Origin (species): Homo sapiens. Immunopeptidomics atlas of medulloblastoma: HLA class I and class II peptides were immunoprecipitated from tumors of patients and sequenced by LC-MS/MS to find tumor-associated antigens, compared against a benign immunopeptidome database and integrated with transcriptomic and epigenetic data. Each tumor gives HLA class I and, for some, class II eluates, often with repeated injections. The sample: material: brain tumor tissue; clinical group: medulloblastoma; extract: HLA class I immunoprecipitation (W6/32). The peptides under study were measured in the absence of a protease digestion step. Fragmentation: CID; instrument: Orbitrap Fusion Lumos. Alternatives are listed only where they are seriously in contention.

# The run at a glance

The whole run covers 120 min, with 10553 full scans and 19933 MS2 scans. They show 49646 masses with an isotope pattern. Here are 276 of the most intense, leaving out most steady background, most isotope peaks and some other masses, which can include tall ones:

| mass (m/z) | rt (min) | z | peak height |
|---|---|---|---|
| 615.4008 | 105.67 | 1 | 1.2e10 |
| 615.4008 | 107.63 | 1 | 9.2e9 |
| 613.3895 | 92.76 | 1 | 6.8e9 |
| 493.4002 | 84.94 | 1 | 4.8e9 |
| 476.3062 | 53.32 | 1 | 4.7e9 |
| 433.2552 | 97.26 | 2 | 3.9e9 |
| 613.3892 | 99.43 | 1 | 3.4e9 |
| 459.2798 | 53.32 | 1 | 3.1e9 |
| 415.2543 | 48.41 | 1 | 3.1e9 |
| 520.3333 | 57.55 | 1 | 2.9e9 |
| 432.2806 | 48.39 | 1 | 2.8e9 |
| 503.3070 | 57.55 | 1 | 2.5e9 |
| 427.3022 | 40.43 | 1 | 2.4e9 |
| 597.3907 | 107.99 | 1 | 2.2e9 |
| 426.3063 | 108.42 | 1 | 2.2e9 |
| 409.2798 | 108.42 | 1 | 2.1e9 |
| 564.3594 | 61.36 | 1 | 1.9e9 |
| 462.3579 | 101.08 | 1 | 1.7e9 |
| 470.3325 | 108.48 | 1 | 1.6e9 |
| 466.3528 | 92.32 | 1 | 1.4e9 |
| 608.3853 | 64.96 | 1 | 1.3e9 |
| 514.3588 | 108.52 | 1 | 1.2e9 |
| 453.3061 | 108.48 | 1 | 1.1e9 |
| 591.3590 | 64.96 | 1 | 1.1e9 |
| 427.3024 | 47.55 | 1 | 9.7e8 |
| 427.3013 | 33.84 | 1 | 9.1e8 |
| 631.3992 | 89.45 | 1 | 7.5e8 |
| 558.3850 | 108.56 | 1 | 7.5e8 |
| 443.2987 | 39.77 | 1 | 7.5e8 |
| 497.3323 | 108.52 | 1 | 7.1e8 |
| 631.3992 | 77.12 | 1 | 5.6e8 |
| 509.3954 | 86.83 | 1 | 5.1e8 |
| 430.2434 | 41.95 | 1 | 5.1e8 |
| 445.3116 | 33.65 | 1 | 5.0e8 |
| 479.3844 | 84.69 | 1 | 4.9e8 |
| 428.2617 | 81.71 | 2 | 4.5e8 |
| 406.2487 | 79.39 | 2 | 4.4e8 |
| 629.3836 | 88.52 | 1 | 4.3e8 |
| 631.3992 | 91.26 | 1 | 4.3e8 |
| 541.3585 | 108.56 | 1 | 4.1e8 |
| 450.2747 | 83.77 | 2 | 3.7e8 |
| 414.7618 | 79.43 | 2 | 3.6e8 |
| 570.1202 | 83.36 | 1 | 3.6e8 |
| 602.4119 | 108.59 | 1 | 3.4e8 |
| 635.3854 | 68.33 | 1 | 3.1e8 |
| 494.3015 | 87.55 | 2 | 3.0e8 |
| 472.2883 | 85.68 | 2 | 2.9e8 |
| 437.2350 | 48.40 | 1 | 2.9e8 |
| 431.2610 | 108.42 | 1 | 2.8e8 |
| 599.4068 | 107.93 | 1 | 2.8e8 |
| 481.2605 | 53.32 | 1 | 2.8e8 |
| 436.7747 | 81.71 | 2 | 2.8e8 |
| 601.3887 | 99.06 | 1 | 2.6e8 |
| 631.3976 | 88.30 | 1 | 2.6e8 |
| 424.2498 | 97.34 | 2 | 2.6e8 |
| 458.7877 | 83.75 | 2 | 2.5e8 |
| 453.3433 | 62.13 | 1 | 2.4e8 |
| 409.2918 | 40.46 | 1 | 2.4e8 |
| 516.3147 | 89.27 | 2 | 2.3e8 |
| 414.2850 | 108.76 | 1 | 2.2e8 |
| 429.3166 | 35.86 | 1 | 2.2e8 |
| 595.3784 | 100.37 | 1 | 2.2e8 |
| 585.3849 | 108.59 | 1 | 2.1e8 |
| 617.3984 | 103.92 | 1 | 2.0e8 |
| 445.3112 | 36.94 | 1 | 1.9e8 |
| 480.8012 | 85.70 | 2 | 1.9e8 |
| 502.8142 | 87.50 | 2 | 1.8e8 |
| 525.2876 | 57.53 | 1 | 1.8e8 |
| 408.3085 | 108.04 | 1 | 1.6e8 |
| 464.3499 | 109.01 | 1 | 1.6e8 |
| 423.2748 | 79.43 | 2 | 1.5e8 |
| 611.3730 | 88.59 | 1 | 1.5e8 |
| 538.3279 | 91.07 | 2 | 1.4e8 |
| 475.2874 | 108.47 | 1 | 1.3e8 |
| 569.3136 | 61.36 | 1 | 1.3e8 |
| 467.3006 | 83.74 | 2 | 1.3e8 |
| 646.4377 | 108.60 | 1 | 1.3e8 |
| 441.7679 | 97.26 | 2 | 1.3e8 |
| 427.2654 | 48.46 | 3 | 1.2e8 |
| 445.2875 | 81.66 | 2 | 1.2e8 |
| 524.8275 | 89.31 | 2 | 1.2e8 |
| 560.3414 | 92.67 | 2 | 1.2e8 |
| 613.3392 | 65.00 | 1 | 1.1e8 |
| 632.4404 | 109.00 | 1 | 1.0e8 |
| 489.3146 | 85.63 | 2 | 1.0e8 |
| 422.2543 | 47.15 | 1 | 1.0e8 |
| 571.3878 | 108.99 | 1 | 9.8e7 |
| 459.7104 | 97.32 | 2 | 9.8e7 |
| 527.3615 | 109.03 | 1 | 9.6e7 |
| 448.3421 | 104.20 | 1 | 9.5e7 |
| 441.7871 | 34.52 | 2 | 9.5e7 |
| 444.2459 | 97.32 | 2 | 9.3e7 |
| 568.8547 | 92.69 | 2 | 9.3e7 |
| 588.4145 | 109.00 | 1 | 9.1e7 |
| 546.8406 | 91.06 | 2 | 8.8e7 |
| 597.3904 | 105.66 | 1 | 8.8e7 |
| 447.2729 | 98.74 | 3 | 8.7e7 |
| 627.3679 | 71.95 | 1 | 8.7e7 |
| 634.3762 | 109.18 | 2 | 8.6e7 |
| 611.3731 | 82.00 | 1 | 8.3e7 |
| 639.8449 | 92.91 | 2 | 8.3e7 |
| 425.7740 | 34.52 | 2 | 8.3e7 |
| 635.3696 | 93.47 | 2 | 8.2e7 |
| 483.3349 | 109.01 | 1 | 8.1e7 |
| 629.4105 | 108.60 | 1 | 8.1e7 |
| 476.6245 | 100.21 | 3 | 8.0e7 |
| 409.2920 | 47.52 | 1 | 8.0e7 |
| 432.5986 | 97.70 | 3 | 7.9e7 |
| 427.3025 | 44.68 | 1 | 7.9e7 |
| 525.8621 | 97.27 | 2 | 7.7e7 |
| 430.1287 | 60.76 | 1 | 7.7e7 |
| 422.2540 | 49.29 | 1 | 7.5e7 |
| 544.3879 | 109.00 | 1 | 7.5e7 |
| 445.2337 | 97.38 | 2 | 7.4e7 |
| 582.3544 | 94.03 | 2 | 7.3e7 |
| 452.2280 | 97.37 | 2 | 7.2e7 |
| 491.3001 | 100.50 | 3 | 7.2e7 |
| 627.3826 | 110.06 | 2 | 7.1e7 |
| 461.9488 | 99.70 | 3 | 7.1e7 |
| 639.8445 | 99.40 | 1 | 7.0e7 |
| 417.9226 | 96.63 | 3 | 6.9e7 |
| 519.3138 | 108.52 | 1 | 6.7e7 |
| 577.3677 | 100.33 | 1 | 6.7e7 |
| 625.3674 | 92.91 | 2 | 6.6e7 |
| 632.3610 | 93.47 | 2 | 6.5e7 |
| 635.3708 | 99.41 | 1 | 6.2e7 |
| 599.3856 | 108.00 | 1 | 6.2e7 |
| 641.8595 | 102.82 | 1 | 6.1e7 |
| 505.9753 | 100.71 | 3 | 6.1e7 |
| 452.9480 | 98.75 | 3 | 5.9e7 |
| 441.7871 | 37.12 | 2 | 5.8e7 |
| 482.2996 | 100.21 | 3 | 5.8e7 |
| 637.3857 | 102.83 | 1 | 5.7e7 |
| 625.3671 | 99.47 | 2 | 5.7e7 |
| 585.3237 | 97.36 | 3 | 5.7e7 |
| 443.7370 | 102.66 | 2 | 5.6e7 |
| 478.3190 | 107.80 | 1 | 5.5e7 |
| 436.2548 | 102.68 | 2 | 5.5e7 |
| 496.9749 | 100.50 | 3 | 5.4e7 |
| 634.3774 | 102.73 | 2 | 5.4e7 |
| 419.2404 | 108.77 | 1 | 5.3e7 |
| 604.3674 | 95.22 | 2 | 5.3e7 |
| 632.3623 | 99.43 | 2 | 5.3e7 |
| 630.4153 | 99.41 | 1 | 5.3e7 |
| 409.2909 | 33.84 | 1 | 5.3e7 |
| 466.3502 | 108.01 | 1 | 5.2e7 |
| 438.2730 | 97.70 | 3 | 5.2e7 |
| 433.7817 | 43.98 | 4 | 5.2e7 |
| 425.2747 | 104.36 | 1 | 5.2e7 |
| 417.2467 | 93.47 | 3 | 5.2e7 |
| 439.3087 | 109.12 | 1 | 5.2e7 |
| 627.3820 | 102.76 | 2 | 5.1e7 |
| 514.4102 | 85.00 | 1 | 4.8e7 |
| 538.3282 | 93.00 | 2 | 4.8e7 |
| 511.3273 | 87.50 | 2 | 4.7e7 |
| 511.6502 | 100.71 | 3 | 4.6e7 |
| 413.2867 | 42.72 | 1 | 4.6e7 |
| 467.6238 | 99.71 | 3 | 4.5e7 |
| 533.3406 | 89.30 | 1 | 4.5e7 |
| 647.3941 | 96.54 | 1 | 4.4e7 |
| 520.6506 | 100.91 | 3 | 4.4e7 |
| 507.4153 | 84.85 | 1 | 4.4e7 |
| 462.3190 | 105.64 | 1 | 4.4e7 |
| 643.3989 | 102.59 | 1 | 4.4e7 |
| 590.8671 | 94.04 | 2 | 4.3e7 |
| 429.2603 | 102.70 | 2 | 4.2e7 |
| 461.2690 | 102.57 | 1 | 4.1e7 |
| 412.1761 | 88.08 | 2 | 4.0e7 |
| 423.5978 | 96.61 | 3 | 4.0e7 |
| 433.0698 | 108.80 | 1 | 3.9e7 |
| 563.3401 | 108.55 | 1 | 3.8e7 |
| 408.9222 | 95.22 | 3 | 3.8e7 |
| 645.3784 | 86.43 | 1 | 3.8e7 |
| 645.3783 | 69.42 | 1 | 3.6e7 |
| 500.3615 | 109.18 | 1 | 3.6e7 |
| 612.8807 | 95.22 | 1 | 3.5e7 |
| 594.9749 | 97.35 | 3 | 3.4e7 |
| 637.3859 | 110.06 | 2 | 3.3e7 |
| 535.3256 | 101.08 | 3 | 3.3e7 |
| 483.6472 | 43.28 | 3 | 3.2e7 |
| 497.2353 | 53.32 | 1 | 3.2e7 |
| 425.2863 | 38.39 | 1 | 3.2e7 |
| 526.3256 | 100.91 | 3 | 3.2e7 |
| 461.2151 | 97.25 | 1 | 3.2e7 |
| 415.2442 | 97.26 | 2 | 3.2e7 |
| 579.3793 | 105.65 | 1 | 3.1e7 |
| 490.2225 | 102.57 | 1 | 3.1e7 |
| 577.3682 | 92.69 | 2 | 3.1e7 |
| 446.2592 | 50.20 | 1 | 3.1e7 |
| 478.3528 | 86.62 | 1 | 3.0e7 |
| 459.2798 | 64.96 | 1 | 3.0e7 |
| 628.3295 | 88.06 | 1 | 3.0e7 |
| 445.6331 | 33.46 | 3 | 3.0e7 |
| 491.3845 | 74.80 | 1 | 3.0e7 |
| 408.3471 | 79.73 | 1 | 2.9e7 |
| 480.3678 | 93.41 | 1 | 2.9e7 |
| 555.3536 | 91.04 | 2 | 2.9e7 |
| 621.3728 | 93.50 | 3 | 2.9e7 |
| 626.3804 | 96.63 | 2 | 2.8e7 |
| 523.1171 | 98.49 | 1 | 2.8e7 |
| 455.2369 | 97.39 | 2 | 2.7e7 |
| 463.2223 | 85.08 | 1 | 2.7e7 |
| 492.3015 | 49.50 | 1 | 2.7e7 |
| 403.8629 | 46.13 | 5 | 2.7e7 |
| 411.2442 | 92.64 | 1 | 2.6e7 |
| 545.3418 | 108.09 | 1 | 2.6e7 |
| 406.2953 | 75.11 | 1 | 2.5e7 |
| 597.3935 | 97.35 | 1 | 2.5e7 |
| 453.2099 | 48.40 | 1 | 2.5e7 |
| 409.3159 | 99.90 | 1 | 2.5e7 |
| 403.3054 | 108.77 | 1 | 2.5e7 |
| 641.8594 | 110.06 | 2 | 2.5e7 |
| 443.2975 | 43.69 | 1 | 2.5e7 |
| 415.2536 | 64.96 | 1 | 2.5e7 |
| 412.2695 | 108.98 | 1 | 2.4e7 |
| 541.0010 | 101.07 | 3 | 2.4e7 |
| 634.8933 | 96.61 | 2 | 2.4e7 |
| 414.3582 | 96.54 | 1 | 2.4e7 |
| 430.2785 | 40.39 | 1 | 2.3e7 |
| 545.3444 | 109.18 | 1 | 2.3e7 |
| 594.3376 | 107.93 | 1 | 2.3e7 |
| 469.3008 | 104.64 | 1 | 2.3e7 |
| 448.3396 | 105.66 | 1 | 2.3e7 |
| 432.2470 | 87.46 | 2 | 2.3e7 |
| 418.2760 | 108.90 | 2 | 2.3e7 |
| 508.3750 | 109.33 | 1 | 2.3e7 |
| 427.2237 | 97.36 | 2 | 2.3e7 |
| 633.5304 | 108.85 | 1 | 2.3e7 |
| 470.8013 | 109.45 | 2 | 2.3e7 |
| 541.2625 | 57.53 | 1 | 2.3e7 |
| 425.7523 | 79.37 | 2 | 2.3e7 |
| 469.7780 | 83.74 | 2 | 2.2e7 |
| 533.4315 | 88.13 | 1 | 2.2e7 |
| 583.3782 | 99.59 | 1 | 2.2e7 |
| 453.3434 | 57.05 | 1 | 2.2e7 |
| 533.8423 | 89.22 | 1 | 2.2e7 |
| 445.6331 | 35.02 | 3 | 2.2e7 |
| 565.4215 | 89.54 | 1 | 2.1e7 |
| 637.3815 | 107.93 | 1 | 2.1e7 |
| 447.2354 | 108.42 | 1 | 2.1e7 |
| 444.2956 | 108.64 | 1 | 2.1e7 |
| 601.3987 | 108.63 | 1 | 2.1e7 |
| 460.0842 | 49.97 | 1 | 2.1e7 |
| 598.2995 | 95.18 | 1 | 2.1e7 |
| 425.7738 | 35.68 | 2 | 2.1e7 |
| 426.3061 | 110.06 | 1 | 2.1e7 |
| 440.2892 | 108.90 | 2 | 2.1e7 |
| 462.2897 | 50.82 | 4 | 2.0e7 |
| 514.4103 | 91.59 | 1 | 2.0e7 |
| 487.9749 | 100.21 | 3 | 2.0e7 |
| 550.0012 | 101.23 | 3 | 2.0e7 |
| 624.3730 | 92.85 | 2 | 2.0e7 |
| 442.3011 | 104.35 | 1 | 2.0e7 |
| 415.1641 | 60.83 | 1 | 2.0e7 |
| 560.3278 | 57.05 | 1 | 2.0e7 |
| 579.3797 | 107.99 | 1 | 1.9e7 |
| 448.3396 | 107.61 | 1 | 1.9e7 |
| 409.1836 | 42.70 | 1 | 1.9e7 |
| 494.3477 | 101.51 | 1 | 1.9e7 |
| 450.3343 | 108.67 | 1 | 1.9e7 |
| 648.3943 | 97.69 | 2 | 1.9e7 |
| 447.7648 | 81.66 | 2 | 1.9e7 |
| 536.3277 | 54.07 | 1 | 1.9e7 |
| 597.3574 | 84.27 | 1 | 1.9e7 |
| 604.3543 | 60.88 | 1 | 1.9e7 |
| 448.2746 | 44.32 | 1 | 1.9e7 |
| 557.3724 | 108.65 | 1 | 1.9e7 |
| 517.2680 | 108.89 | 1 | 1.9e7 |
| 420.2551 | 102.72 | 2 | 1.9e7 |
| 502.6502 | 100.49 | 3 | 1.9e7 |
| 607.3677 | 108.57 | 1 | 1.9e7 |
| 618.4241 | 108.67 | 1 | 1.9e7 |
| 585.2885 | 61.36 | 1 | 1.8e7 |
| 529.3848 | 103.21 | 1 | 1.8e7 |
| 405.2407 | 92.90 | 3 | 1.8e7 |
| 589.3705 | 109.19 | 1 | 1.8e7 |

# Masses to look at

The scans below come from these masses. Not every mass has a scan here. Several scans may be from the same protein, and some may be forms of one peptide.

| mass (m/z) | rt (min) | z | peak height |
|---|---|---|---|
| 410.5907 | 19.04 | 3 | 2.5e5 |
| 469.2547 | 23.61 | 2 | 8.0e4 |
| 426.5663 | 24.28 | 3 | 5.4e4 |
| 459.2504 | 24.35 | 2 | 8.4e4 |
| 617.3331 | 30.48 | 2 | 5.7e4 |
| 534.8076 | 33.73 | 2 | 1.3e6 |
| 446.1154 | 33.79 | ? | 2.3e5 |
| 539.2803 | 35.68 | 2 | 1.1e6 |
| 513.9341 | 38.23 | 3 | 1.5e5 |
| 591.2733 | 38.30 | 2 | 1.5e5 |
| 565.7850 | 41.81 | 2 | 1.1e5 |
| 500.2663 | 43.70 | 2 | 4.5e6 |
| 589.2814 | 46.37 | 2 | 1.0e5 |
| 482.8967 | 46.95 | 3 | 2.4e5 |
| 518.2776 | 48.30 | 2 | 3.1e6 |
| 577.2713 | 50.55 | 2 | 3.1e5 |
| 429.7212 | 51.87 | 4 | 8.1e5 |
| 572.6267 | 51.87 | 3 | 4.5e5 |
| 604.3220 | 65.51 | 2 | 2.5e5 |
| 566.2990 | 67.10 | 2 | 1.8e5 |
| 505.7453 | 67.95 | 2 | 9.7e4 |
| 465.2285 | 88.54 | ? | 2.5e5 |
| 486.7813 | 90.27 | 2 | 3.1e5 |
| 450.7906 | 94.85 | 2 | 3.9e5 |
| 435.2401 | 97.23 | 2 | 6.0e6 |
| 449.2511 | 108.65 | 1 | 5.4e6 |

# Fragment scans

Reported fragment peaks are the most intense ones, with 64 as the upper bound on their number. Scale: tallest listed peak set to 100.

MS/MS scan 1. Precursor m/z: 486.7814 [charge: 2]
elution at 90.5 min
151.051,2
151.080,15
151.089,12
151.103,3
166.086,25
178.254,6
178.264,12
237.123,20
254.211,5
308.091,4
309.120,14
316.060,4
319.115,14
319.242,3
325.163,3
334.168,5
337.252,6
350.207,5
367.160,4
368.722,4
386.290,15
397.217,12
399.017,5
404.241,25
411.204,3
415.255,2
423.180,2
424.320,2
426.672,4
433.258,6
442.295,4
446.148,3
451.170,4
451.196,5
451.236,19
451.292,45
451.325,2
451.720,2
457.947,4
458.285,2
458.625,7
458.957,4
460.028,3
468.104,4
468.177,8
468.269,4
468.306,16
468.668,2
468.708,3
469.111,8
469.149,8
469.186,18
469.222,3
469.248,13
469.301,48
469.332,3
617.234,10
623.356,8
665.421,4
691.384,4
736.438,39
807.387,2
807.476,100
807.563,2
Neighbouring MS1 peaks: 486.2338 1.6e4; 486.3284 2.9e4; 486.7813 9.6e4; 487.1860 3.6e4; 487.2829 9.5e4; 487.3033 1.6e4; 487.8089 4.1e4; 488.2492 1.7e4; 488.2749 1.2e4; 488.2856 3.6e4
Matched peaks: b8 = 807.476; b7 = 736.438; y1 = 166.086; y2 = 237.123; b6 = 623.356; y3 = 350.207; y6 = 691.384
Leading candidate: LPAPPFIAF
Confidence in the match: 99%

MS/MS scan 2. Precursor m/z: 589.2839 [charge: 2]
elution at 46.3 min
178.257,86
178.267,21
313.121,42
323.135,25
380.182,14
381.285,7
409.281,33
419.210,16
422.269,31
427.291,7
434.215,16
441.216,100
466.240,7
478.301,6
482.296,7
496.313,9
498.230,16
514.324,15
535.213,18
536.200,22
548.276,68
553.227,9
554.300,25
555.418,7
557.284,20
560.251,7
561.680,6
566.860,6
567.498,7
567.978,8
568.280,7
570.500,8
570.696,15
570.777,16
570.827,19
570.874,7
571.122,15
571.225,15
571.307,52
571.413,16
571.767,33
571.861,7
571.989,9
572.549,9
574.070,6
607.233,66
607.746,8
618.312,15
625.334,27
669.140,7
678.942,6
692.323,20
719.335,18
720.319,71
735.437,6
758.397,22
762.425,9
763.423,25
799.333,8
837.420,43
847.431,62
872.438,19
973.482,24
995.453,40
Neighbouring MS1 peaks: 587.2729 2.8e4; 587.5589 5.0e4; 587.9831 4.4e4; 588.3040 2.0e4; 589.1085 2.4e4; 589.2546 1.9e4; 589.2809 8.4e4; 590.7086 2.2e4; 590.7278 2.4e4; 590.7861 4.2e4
Matched peaks: y3 = 441.216; b7-NH3 = 720.319; b6-NH3 = 607.233; b8-H2O = 847.431; y7 = 837.420; y2 = 313.121; b9-NH3 = 995.453; y5 = 625.334; y4 = 554.300; b3-H2O = 323.135; b5-NH3 = 536.200; precursor-CH4SO++ = 557.284; b5-H2O = 535.213; b7-H2O = 719.335; b9-NH3++ = 498.230; y7++ = 419.210; b5 = 553.227
Leading candidate: QPDPDAIKM[+15.9949]F
Confidence in the match: 99%

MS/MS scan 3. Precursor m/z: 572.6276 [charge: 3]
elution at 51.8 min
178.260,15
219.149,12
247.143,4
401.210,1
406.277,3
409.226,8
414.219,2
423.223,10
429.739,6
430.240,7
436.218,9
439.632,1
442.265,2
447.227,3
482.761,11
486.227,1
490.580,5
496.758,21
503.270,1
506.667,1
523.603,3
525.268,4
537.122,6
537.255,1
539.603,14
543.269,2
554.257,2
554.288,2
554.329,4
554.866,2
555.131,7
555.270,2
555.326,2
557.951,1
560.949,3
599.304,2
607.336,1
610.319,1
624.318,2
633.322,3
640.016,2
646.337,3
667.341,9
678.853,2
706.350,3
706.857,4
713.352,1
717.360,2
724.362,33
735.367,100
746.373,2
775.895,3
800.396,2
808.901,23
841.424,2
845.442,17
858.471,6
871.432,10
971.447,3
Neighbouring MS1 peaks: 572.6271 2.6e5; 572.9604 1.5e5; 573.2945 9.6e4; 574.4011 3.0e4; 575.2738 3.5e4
Matched peaks: y14++ = 735.367; y8 = 724.362; y15++ = 808.901; b8++ = 496.758; b7 = 845.442; y15+++ = 539.603; a2 = 219.149; b7++ = 423.223; y9 = 871.432; y9++ = 436.218; y7 = 667.341; y14+++ = 490.580; b2 = 247.143; b9++ = 525.268; y13++ = 706.857; y12++ = 633.322; y8-H2O = 706.350; b15++ = 775.895; b12++ = 646.337; y12-H2O++ = 624.318; y11++ = 555.270; b7-H2O++ = 414.219; y6 = 610.319; b5 = 607.336
Leading candidate: VFGFRTHFGGGKTTGF
Confidence in the match: 99%

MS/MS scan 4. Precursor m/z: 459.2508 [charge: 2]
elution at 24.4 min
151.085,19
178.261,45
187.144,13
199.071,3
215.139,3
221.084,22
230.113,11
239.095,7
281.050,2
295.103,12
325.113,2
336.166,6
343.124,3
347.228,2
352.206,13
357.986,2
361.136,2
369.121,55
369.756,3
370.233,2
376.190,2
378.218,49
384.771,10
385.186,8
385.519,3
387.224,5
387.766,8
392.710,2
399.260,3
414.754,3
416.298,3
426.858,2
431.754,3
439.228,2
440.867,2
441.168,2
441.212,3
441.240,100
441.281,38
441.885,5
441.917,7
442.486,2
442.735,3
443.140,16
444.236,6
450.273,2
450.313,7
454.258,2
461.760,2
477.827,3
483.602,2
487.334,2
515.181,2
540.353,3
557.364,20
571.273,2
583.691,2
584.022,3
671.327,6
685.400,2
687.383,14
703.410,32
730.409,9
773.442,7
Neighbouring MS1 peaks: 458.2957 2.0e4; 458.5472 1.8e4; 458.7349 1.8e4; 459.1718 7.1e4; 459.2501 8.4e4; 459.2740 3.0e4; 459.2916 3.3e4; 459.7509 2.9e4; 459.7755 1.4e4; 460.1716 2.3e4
Matched peaks: y7-H2O++ = 378.218; y5 = 557.364; y7 = 773.442; y7++ = 387.224; b4-H2O = 343.124; b4 = 361.136; b6 = 571.273; y3 = 347.228
Leading candidate: GSSEPITVK
Confidence in the match: 70%
Other contenders: something else (confidence 30%)

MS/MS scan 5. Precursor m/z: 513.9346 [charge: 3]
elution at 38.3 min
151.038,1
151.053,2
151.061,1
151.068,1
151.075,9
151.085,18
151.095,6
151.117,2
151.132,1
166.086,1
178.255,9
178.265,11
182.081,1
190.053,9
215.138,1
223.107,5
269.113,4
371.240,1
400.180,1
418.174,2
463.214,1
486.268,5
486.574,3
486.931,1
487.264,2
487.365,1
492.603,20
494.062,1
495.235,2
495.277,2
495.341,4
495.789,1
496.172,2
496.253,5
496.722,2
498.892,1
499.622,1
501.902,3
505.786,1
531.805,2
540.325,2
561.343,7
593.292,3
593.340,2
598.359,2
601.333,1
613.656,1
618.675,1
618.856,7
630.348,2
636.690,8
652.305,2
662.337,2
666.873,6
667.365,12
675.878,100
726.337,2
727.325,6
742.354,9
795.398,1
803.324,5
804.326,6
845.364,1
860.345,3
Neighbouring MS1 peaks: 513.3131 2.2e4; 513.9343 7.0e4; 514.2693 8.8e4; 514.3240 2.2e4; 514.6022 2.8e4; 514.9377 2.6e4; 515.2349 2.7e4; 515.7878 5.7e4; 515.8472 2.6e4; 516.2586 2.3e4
Matched peaks: y11++ = 675.878; precursor-CH4SO+++ = 492.603; y11-NH3++ = 667.365; b1 = 190.053; y9++ = 561.343; y10++ = 618.856; y11-H2O++ = 666.873; b8++ = 495.235; y1 = 166.086; internal TIR = 371.240; internal TI = 215.138
Leading candidate: [+42.0106]-M[+15.9949]NDTVTIRTRKF
Confidence in the match: 90%

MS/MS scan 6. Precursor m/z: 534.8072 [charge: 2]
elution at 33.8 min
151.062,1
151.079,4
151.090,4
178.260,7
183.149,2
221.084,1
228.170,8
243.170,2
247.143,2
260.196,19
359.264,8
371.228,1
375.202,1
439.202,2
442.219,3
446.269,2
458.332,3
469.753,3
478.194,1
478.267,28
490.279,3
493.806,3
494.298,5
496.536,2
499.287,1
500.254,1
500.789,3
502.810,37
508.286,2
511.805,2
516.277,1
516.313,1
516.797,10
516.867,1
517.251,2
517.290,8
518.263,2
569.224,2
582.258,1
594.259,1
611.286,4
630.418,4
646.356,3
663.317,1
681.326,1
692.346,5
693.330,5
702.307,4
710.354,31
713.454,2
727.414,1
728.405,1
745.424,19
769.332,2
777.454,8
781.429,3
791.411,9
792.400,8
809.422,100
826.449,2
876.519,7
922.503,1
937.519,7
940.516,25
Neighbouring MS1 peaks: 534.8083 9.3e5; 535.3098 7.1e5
Matched peaks: b7 = 809.422; precursor-CH4SO++ = 502.810; b6 = 710.354; y8 = 940.516; b7-CH4SO = 745.424; y2 = 260.196; b7-H2O = 791.411; internal VK = 228.170; b7-NH3 = 792.400; y7 = 777.454; y3 = 359.264; y8-CH4SO = 876.519; b8 = 937.519; b6-H2O = 692.346; b6-NH3 = 693.330; y6 = 630.418; b5 = 611.286; b6-CH4SO = 646.356; a7 = 781.429; y4 = 458.332; y2-NH3 = 243.170; b3 = 439.202; y7-CH4SO = 713.454; y8-H2O = 922.503; b3-CH4SO = 375.202; b5-NH3 = 594.259; internal TAVV = 371.228
Leading candidate: KYM[+15.9949]TAVVKL
Confidence in the match: 99%

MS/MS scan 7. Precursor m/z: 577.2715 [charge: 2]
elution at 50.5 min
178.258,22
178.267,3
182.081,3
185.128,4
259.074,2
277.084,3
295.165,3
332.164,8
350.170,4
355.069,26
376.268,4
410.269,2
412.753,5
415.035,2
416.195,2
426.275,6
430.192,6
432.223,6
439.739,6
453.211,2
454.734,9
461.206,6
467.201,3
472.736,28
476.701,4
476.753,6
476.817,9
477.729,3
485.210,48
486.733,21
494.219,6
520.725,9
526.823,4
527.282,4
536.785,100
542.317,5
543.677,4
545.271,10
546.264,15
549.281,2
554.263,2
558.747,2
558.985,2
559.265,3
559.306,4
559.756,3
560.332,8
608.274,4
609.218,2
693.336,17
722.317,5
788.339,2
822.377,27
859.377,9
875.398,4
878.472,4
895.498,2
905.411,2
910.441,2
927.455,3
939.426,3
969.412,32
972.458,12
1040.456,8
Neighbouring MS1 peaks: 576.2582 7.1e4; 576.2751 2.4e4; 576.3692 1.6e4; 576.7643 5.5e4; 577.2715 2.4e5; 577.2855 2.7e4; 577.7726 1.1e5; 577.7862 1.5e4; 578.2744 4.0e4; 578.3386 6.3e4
Matched peaks: y7++ = 485.210; y7 = 969.412; y6 = 822.377; b8++ = 486.733; y5 = 693.336; y4 = 546.264; b8 = 972.458; precursor-CH4SO++ = 545.271; b7 = 859.377; y8++ = 520.725; y8 = 1040.456; b3 = 332.164; y3 = 432.223; b7++ = 430.192; b4 = 461.206; b6 = 722.317; b5 = 608.274; b2 = 185.128; y7-NH3++ = 476.701; y2 = 295.165; y1 = 182.081; b8-H2O++ = 477.729; internal M[+15.9949]E = 277.084; internal M[+15.9949]E-H2O = 259.074; y7-CH4SO = 905.411; y7-CH4SO++ = 453.211
Leading candidate: IAM[+15.9949]EFNHLY
Confidence in the match: 99%

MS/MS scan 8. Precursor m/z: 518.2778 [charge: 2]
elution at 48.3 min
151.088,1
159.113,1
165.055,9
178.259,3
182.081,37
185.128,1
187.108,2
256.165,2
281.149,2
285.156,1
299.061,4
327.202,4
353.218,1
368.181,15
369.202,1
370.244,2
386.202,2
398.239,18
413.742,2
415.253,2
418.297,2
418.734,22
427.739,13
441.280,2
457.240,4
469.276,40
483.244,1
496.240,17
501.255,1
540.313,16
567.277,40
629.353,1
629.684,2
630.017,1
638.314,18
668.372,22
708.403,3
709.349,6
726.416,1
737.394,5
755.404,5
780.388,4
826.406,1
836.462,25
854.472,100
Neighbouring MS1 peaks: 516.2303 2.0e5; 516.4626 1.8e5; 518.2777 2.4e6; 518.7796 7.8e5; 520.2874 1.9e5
Matched peaks: b9 = 854.472; y1 = 182.081; b9-H2O = 836.462; b9-H2O++ = 418.734; b9++ = 427.739; y6 = 709.349; b4 = 327.202; y7 = 780.388; b8-H2O = 708.403; b3 = 256.165; b2 = 185.128; b8 = 726.416
Leading candidate: LAAAKEAAQY
Confidence in the match: 45%
Other contenders: AAALAAADPPPA (confidence 40%); something else (confidence 15%)

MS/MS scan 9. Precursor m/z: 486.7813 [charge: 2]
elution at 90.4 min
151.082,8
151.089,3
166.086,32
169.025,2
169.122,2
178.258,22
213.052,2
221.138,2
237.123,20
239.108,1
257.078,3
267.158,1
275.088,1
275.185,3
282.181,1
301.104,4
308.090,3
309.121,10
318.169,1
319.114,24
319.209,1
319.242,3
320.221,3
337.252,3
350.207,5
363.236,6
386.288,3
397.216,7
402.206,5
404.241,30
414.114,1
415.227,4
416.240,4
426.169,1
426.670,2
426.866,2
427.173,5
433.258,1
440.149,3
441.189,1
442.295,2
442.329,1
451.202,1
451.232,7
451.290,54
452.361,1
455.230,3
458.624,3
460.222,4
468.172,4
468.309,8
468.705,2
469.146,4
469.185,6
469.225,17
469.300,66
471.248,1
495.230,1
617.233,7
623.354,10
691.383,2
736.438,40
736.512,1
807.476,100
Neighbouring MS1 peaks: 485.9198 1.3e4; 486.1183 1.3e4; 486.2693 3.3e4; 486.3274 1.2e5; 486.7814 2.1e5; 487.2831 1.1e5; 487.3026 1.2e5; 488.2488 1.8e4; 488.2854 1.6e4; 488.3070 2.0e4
The same precursor as scan 1 and at about the same time. Shared peaks include that scan's b6, b7, b8, y1, y2, y3 and y6.
Matched peaks: b8 = 807.476; b7 = 736.438; y1 = 166.086; y2 = 237.123; b6 = 623.354; y3 = 350.207; y6 = 691.383; b3 = 282.181
Leading candidate: LPAPPFIAF
Confidence in the match: 98%

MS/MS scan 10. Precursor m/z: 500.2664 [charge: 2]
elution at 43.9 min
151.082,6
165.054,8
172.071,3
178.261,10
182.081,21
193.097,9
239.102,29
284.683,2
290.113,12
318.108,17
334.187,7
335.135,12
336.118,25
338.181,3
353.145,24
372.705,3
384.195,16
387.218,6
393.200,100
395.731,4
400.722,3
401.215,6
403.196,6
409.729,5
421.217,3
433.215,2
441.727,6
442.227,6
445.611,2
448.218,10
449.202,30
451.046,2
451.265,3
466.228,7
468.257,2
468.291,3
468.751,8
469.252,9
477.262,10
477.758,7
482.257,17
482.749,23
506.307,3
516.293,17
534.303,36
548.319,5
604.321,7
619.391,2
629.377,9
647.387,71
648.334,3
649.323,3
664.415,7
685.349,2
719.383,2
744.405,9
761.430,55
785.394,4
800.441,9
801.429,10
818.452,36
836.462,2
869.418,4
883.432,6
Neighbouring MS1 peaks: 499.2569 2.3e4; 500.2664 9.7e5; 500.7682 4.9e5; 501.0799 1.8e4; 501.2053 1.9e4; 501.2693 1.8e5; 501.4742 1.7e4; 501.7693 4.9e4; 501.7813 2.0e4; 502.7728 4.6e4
Matched peaks: y7-H2O++ = 393.200; b6 = 647.387; b7 = 761.430; b8 = 818.452; b5 = 534.303; y4-NH3 = 449.202; y2 = 239.102; y3-NH3 = 336.118; y3 = 353.145; y1 = 182.081; b5-H2O = 516.293; y3-H2O = 335.135; y4-H2O = 448.218; b8-NH3 = 801.429; b7-NH3 = 744.405; b8-H2O = 800.441; b6-H2O = 629.377; b3 = 334.187; y4 = 466.228; y8-NH3 = 883.432; y8-H2O++ M+1 = 442.227; y8-H2O++ = 441.727; b8-NH3++ = 401.215; internal PHSII = 548.319; b8++ = 409.729; y7-H2O = 785.394; internal HSII = 451.265; b8-H2O++ = 400.722; b4 = 421.217; internal HSI = 338.181; a5 = 506.307; y6-NH3 = 649.323; internal NG = 172.071; y6-H2O = 648.334; b7-NH3++ = 372.705; a6 = 619.391
Leading candidate: VPHSIINGY
Confidence in the match: 99%

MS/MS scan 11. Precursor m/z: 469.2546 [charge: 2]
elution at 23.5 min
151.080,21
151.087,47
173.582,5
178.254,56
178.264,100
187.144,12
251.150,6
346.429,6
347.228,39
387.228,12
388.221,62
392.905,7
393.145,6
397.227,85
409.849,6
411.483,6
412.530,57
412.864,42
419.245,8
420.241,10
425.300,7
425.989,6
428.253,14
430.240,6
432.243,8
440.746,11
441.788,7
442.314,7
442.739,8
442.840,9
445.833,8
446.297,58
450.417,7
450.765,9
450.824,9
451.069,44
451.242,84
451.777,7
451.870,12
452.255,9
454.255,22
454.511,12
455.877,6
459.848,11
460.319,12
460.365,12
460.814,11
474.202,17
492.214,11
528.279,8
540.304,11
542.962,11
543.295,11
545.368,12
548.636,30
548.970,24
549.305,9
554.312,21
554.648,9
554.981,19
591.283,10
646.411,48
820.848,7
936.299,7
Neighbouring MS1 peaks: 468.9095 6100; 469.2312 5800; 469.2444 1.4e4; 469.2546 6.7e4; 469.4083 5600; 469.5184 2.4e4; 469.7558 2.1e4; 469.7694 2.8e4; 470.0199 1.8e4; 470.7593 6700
Matched peaks: y7++ = 397.227; y7-H2O++ = 388.221; y4 = 446.297; y6 = 646.411; y3 = 347.228; b5-H2O = 474.202; y5 = 545.368; y8++ = 440.746; b5 = 492.214; b6 = 591.283; b4 = 393.145
Leading candidate: GSM[+15.9949]TVVTVK
Confidence in the match: 99%

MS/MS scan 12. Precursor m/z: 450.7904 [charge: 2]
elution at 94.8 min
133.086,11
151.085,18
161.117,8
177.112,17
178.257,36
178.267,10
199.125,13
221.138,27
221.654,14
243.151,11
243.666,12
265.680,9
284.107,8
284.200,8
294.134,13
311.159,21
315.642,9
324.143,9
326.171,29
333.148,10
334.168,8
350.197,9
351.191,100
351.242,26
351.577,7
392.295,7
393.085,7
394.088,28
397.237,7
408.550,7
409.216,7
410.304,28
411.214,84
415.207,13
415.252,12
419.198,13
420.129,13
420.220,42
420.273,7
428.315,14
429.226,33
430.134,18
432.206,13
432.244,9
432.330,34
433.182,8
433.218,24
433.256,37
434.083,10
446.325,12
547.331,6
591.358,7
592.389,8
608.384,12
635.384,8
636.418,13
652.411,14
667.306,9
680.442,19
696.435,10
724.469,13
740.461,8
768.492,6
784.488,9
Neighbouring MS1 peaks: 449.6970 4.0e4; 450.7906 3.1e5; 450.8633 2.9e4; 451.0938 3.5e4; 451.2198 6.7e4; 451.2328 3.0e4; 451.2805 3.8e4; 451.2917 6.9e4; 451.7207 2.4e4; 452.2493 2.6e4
Matched peaks: none made
Leading candidate: unknown

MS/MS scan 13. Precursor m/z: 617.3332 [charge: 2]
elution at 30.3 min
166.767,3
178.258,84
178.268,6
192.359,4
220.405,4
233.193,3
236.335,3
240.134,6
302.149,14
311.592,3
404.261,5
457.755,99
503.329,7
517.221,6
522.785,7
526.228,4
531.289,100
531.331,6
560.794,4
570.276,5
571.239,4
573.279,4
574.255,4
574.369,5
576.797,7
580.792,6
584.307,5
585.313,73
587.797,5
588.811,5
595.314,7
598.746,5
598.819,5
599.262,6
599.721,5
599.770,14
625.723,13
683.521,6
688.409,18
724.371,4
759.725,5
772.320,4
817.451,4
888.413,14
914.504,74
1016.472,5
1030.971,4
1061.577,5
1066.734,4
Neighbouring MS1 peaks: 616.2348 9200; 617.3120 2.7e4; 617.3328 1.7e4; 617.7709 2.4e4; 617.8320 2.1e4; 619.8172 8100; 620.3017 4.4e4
Matched peaks: y9++ = 531.289; y8++ = 457.755; y8 = 914.504; y6 = 688.409; b3-H2O = 302.149; y4 = 503.329; y9 = 1061.577; y3 = 404.261; y5 = 574.369; y7 = 817.451
Leading candidate: ATFPENAVTKR
Confidence in the match: 99%

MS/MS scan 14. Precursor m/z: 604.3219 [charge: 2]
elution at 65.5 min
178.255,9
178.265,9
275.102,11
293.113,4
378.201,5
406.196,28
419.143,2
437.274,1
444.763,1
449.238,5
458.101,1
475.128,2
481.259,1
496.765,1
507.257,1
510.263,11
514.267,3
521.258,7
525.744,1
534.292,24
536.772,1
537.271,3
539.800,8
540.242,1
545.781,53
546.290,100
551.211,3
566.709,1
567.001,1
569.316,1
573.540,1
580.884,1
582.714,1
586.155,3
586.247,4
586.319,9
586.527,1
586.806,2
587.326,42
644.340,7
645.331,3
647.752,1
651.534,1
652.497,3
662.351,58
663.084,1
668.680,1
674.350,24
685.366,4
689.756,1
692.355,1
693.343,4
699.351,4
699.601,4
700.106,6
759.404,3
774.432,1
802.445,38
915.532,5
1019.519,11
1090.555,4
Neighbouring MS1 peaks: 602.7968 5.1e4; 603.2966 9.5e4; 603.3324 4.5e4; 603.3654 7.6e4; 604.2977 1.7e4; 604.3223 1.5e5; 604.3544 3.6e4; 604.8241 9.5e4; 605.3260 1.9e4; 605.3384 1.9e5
Matched peaks: y4 = 546.290; b5 = 662.351; y6 = 802.445; b3 = 406.196; y5 = 674.350; b4 = 534.292; b2-H2O = 275.102; b5-H2O = 644.340; a3 = 378.201; y7 = 915.532; b2 = 293.113; b5-NH3 = 645.331; y8-NH3++ = 514.267
Leading candidate: YELKQREEL
Confidence in the match: 60%
Other contenders: EYLKQREEL (confidence 25%); something else (confidence 15%)

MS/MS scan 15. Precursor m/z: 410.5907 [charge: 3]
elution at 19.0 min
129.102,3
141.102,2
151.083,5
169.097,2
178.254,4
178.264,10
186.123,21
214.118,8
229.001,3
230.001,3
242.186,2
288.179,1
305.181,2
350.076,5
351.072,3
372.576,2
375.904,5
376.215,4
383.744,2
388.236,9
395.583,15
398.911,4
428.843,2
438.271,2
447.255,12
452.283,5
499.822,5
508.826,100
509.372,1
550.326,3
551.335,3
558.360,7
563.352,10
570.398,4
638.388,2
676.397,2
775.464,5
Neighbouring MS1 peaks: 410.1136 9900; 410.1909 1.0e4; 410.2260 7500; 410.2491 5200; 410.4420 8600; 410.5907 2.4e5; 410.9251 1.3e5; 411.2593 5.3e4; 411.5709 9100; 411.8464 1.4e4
Matched peaks: y10++ = 508.826; a2 = 186.123; y5 = 447.255; y8++ = 388.236; b2 = 214.118; y11++ = 558.360; y9++ = 452.283; y10-H2O++ = 499.822; y8 = 775.464; y4 = 376.215; y1-H2O = 129.102; y11+++ = 372.576; y7 = 676.397; internal LK = 242.186; b4-NH3 = 438.271; b7-NH3++ = 383.744; b6-NH3 = 638.388; y3 = 305.181; y6++ = 288.179
Leading candidate: NVLKVTKAAGTK
Confidence in the match: 99%

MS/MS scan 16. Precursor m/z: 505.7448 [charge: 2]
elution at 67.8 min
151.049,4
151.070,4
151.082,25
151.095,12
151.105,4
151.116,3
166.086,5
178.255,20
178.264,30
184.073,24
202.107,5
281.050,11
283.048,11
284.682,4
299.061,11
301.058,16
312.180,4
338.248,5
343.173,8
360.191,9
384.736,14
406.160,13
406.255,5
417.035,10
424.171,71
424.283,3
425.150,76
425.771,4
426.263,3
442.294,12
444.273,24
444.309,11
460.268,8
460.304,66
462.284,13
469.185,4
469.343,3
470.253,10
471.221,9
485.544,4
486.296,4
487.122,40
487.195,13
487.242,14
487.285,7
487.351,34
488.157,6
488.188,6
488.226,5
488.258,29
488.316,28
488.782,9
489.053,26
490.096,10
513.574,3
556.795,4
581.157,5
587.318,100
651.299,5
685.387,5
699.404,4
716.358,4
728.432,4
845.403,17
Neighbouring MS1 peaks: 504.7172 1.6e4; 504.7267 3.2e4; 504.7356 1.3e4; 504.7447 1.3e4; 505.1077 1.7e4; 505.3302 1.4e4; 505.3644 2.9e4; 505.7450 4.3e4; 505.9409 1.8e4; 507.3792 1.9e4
Matched peaks: b6 = 587.318; y3 = 424.171; b8 = 845.403; y3-H2O = 406.160; b3 = 360.191; y1 = 166.086; y6 = 651.299; b7 = 716.358
Leading candidate: PYVGGLEEF
Confidence in the match: 98%

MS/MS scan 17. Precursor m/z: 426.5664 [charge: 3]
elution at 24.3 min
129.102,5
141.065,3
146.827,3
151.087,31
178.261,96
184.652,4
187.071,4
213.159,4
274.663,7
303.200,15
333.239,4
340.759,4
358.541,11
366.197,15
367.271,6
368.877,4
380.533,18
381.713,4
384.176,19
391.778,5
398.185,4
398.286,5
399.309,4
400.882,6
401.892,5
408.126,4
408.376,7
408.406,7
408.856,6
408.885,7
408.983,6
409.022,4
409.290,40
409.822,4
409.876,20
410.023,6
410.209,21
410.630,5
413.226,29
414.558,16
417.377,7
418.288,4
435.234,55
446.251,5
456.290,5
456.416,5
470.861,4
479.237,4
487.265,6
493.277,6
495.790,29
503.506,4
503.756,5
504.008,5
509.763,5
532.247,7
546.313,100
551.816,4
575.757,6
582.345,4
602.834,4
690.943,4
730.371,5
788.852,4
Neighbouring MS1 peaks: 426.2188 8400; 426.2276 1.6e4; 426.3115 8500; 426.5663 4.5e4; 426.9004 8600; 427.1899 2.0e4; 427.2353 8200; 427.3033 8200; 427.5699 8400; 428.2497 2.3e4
Matched peaks: y9++ = 546.313; y3 = 435.234; b8-H2O++ = 413.226; y8++ = 495.790; y4++ = 274.663; b7 = 730.371; b2 = 187.071
Leading candidate: GETGKEKLPRY
Confidence in the match: 90%

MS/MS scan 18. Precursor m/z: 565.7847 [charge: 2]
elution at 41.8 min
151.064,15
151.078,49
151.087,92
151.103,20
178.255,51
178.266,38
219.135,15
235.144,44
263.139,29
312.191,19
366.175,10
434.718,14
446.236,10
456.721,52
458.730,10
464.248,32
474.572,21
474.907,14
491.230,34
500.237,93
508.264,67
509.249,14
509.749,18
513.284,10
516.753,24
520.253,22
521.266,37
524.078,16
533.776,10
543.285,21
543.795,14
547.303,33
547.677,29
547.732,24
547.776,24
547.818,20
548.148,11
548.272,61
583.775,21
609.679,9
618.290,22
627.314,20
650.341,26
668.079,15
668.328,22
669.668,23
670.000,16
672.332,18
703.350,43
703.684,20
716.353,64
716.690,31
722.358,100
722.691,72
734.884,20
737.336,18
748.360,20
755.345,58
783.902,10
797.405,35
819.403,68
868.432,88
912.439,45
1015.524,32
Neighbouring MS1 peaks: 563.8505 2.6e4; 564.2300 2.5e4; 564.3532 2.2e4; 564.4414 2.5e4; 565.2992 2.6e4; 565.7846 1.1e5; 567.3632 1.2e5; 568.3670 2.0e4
Matched peaks: b8++ = 500.237; y7 = 868.432; y6 = 755.345; b7++ = 456.721; b7 = 912.439; a2 = 235.144; b6 = 797.405; b8-H2O++ = 491.230; b2 = 263.139; b5 = 650.341; y5 = 618.290; y6-H2O = 737.336; y2 = 219.135; y7++ = 434.718; b4 = 513.284
Leading candidate: VYIHHFDSI
Confidence in the match: 99%

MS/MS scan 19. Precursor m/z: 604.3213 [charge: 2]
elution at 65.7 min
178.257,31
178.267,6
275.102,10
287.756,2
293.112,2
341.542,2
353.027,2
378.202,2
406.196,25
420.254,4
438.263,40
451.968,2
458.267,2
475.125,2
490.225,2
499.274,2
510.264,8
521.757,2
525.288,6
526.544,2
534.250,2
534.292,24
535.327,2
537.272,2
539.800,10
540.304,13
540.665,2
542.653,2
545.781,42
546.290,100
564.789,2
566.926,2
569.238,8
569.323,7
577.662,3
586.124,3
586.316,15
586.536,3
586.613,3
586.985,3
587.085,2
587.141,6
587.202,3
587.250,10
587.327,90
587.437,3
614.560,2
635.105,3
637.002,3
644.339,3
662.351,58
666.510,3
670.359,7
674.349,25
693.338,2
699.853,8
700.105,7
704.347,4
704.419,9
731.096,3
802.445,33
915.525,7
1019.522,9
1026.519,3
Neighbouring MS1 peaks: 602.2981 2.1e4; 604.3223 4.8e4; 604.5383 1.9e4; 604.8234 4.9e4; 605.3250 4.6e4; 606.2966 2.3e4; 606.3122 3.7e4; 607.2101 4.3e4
Matched peaks: y4 = 546.290; b5 = 662.351; y6 = 802.445; b3 = 406.196; y5 = 674.349; b4 = 534.292; b2-H2O = 275.102; y7 = 915.525; b5-H2O = 644.339; b2 = 293.112; y7++ = 458.267; a3 = 378.202
Leading candidate: YELKQREEL
Confidence in the match: 80%
Other contenders: EYLKQREEL (confidence 10%)

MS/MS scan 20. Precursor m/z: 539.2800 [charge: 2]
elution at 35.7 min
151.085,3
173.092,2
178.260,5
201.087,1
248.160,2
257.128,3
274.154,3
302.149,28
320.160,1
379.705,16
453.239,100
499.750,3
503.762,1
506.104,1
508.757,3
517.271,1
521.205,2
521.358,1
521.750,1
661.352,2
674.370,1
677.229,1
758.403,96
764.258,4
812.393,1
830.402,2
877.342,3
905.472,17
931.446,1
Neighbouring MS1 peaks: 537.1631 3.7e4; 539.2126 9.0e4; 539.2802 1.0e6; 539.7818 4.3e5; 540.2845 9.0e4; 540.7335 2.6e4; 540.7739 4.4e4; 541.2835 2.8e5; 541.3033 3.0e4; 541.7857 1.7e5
Compared with scan 13, the neutral mass is about 156.11 Da lighter. Moved by the same mass, divided by the ion's charge: scan 13's y3 to 248.160 (y2 here), y7 to 661.352 (y6 here), y8 to 758.403 (y7 here), y8++ to 379.705 (y7++ here), y9 to 905.472 (y8 here).
Matched peaks: y8++ = 453.239; y7 = 758.403; b3-H2O = 302.149; y8 = 905.472; y7++ = 379.705; y6 = 661.352; b2 = 173.092; y2 = 248.160; b8 = 830.402; y9++ = 503.762; b3 = 320.160; b9 = 931.446; b8-H2O = 812.393
Leading candidate: ATFPENAVTK
Confidence in the match: 99%

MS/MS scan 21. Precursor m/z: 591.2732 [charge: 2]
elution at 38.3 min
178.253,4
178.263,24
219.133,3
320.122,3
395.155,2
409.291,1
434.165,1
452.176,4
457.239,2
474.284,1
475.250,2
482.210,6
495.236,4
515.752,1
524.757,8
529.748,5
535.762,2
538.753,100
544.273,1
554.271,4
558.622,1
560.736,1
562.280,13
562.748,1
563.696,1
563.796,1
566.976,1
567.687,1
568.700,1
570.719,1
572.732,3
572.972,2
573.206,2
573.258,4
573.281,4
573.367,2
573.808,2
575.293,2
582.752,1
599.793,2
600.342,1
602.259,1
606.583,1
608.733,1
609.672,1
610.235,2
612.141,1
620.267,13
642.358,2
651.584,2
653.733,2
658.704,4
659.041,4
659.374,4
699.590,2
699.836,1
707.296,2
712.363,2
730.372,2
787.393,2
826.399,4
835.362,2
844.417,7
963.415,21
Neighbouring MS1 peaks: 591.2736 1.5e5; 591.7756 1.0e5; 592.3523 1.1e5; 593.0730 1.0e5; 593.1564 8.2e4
Matched peaks: b10 = 963.415; b7 = 620.267; y5 = 562.280; y9 = 844.417; y9-H2O = 826.399; b5 = 452.176; y2 = 219.133; b3-H2O = 320.122; y4-H2O = 457.239; b4 = 395.155; y4 = 475.250; b9 = 835.362; y7-H2O = 712.363; y8 = 787.393; y7 = 730.372; b8 = 707.296; y5-H2O = 544.273; b7-H2O = 602.259; b5-H2O = 434.165
Leading candidate: SSYGGPASQQLS
Confidence in the match: 99%

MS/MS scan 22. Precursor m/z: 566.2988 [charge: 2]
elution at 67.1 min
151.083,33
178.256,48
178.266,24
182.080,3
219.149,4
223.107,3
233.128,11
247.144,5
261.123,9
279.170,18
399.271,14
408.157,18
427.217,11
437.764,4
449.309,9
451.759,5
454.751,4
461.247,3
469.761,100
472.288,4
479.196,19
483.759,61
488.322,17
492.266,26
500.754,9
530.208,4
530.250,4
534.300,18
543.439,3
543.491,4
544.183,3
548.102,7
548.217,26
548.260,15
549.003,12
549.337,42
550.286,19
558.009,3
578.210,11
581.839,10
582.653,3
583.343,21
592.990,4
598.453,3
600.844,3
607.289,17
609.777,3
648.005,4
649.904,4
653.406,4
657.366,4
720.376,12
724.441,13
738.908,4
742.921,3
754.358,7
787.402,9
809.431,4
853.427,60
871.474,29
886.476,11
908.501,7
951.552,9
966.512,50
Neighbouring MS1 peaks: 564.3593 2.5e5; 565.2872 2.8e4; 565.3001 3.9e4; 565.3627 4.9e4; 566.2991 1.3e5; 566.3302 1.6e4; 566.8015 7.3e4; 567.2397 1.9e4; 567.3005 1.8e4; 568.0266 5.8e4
Matched peaks: b8++ = 483.759; b7 = 853.427; b8 = 966.512; y7 = 871.474; b4 = 479.196; y2 = 279.170; precursor-CH4SO++ = 534.300; b3 = 408.157; internal KFVI = 488.322; b5 = 607.289; y6 = 724.441; b7++ = 427.217; a2 = 233.128; b2 = 261.123; b6 = 754.358; y5 = 653.406
Leading candidate: PYM[+15.9949]AKFVIF
Confidence in the match: 99%

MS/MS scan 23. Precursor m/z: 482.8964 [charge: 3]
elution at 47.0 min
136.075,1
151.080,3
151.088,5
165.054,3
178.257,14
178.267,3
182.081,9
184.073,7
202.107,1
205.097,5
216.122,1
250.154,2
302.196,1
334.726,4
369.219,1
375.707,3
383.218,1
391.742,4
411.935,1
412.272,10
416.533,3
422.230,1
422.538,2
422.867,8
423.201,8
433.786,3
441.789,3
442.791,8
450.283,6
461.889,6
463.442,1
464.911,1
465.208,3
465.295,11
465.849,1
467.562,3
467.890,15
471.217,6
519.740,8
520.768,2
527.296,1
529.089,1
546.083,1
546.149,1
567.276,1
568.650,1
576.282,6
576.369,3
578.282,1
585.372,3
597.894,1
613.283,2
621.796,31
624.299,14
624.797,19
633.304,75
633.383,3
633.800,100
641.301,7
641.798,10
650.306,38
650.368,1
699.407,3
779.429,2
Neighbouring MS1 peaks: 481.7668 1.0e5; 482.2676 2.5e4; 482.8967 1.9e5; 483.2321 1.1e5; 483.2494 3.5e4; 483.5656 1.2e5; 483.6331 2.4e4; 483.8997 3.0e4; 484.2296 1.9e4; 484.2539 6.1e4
Matched peaks: b11++ M+1 = 633.800; b11++ = 633.304; y11++ = 650.306; y10++ = 621.796; b11-NH3++ = 624.797; b11-H2O++ = 624.299; y11-NH3++ = 641.798; y1 = 182.081; b9++ = 519.740; y11-H2O++ = 641.301; b10++ = 576.282; b2 = 205.097; y10-NH3++ = 613.283; y8++ = 520.768; y9++ = 578.282; imm Y = 136.075; b10-H2O++ = 567.276
Leading candidate: FGSDRFGRDLNY
Confidence in the match: 99%

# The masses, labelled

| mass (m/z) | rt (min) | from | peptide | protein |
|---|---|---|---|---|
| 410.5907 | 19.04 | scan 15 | NVLKVTKAAGTK | RPS11 |
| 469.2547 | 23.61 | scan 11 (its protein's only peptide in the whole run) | GSM[+15.9949]TVVTVK | NIPAL3 (rests on one peptide) |
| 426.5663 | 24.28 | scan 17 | GETGKEKLPRY | RPS11 |
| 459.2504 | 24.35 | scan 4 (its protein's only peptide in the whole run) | GSSEPITVK (uncertain) | ELAVL1, if the peptide is right (rests on one peptide) |
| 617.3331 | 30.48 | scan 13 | ATFPENAVTKR | ANK1 |
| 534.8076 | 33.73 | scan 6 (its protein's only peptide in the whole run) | KYM[+15.9949]TAVVKL | CYBA (rests on one peptide) |
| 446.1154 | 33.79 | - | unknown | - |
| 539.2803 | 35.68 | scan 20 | ATFPENAVTK | ANK1 |
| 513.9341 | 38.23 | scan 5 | [+42.0106]-M[+15.9949]NDTVTIRTRKF | RPS24 |
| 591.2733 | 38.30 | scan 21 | SSYGGPASQQLS | HNRNPH1 (or a close relative) |
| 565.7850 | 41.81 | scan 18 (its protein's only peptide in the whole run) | VYIHHFDSI | MOB3C (rests on one peptide) |
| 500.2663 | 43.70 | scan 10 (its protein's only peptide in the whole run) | VPHSIINGY | RPLP0P6 (or a close relative) (rests on one peptide) |
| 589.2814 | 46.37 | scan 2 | QPDPDAIKM[+15.9949]F | CELF2 |
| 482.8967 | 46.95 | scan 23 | FGSDRFGRDLNY | HNRNPH1 (or a close relative) |
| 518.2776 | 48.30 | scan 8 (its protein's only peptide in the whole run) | LAAAKEAAQY (only a guess) | TXNRD1, if the peptide is right (rests on one peptide) |
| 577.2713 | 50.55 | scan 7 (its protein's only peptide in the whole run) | IAM[+15.9949]EFNHLY | PTGS1 (rests on one peptide) |
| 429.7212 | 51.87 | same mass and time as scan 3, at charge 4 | VFGFRTHFGGGKTTGF | RPS24 |
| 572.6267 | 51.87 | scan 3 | VFGFRTHFGGGKTTGF | RPS24 |
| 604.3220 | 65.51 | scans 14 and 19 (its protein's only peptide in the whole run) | YELKQREEL (uncertain) | DAB1, if the peptide is right (rests on one peptide) |
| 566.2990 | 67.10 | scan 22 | PYM[+15.9949]AKFVIF | ANK1 |
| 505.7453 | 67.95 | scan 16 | PYVGGLEEF | TEP1 |
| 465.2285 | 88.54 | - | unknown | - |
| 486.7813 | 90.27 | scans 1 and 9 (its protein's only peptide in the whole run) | LPAPPFIAF | SIAE (rests on one peptide) |
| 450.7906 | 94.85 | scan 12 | unknown | - |
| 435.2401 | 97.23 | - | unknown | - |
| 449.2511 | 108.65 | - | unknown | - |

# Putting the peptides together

- Scans 3 and 5: 2 peptides of Small ribosomal subunit protein eS24 (RPS24, P62847). These scans cover residues 1-12 and 57-72 of its 133 residues.
- Scans 13, 20 and 22: 3 peptides of Ankyrin-1 (ANK1, P16157). These scans cover residues 1093-1103 and 1237-1245 of its 1881 residues.
- Scans 15 and 17: 2 peptides of Small ribosomal subunit protein uS17 (RPS11, P62280). These scans cover residues 26-36 and 141-152 of its 158 residues.
- Scans 21 and 23: 2 peptides of Heterogeneous nuclear ribonucleoprotein H (HNRNPH1, P31943). These scans cover residues 255-266 and 406-417 of its 449 residues. Each could also come from a close relative.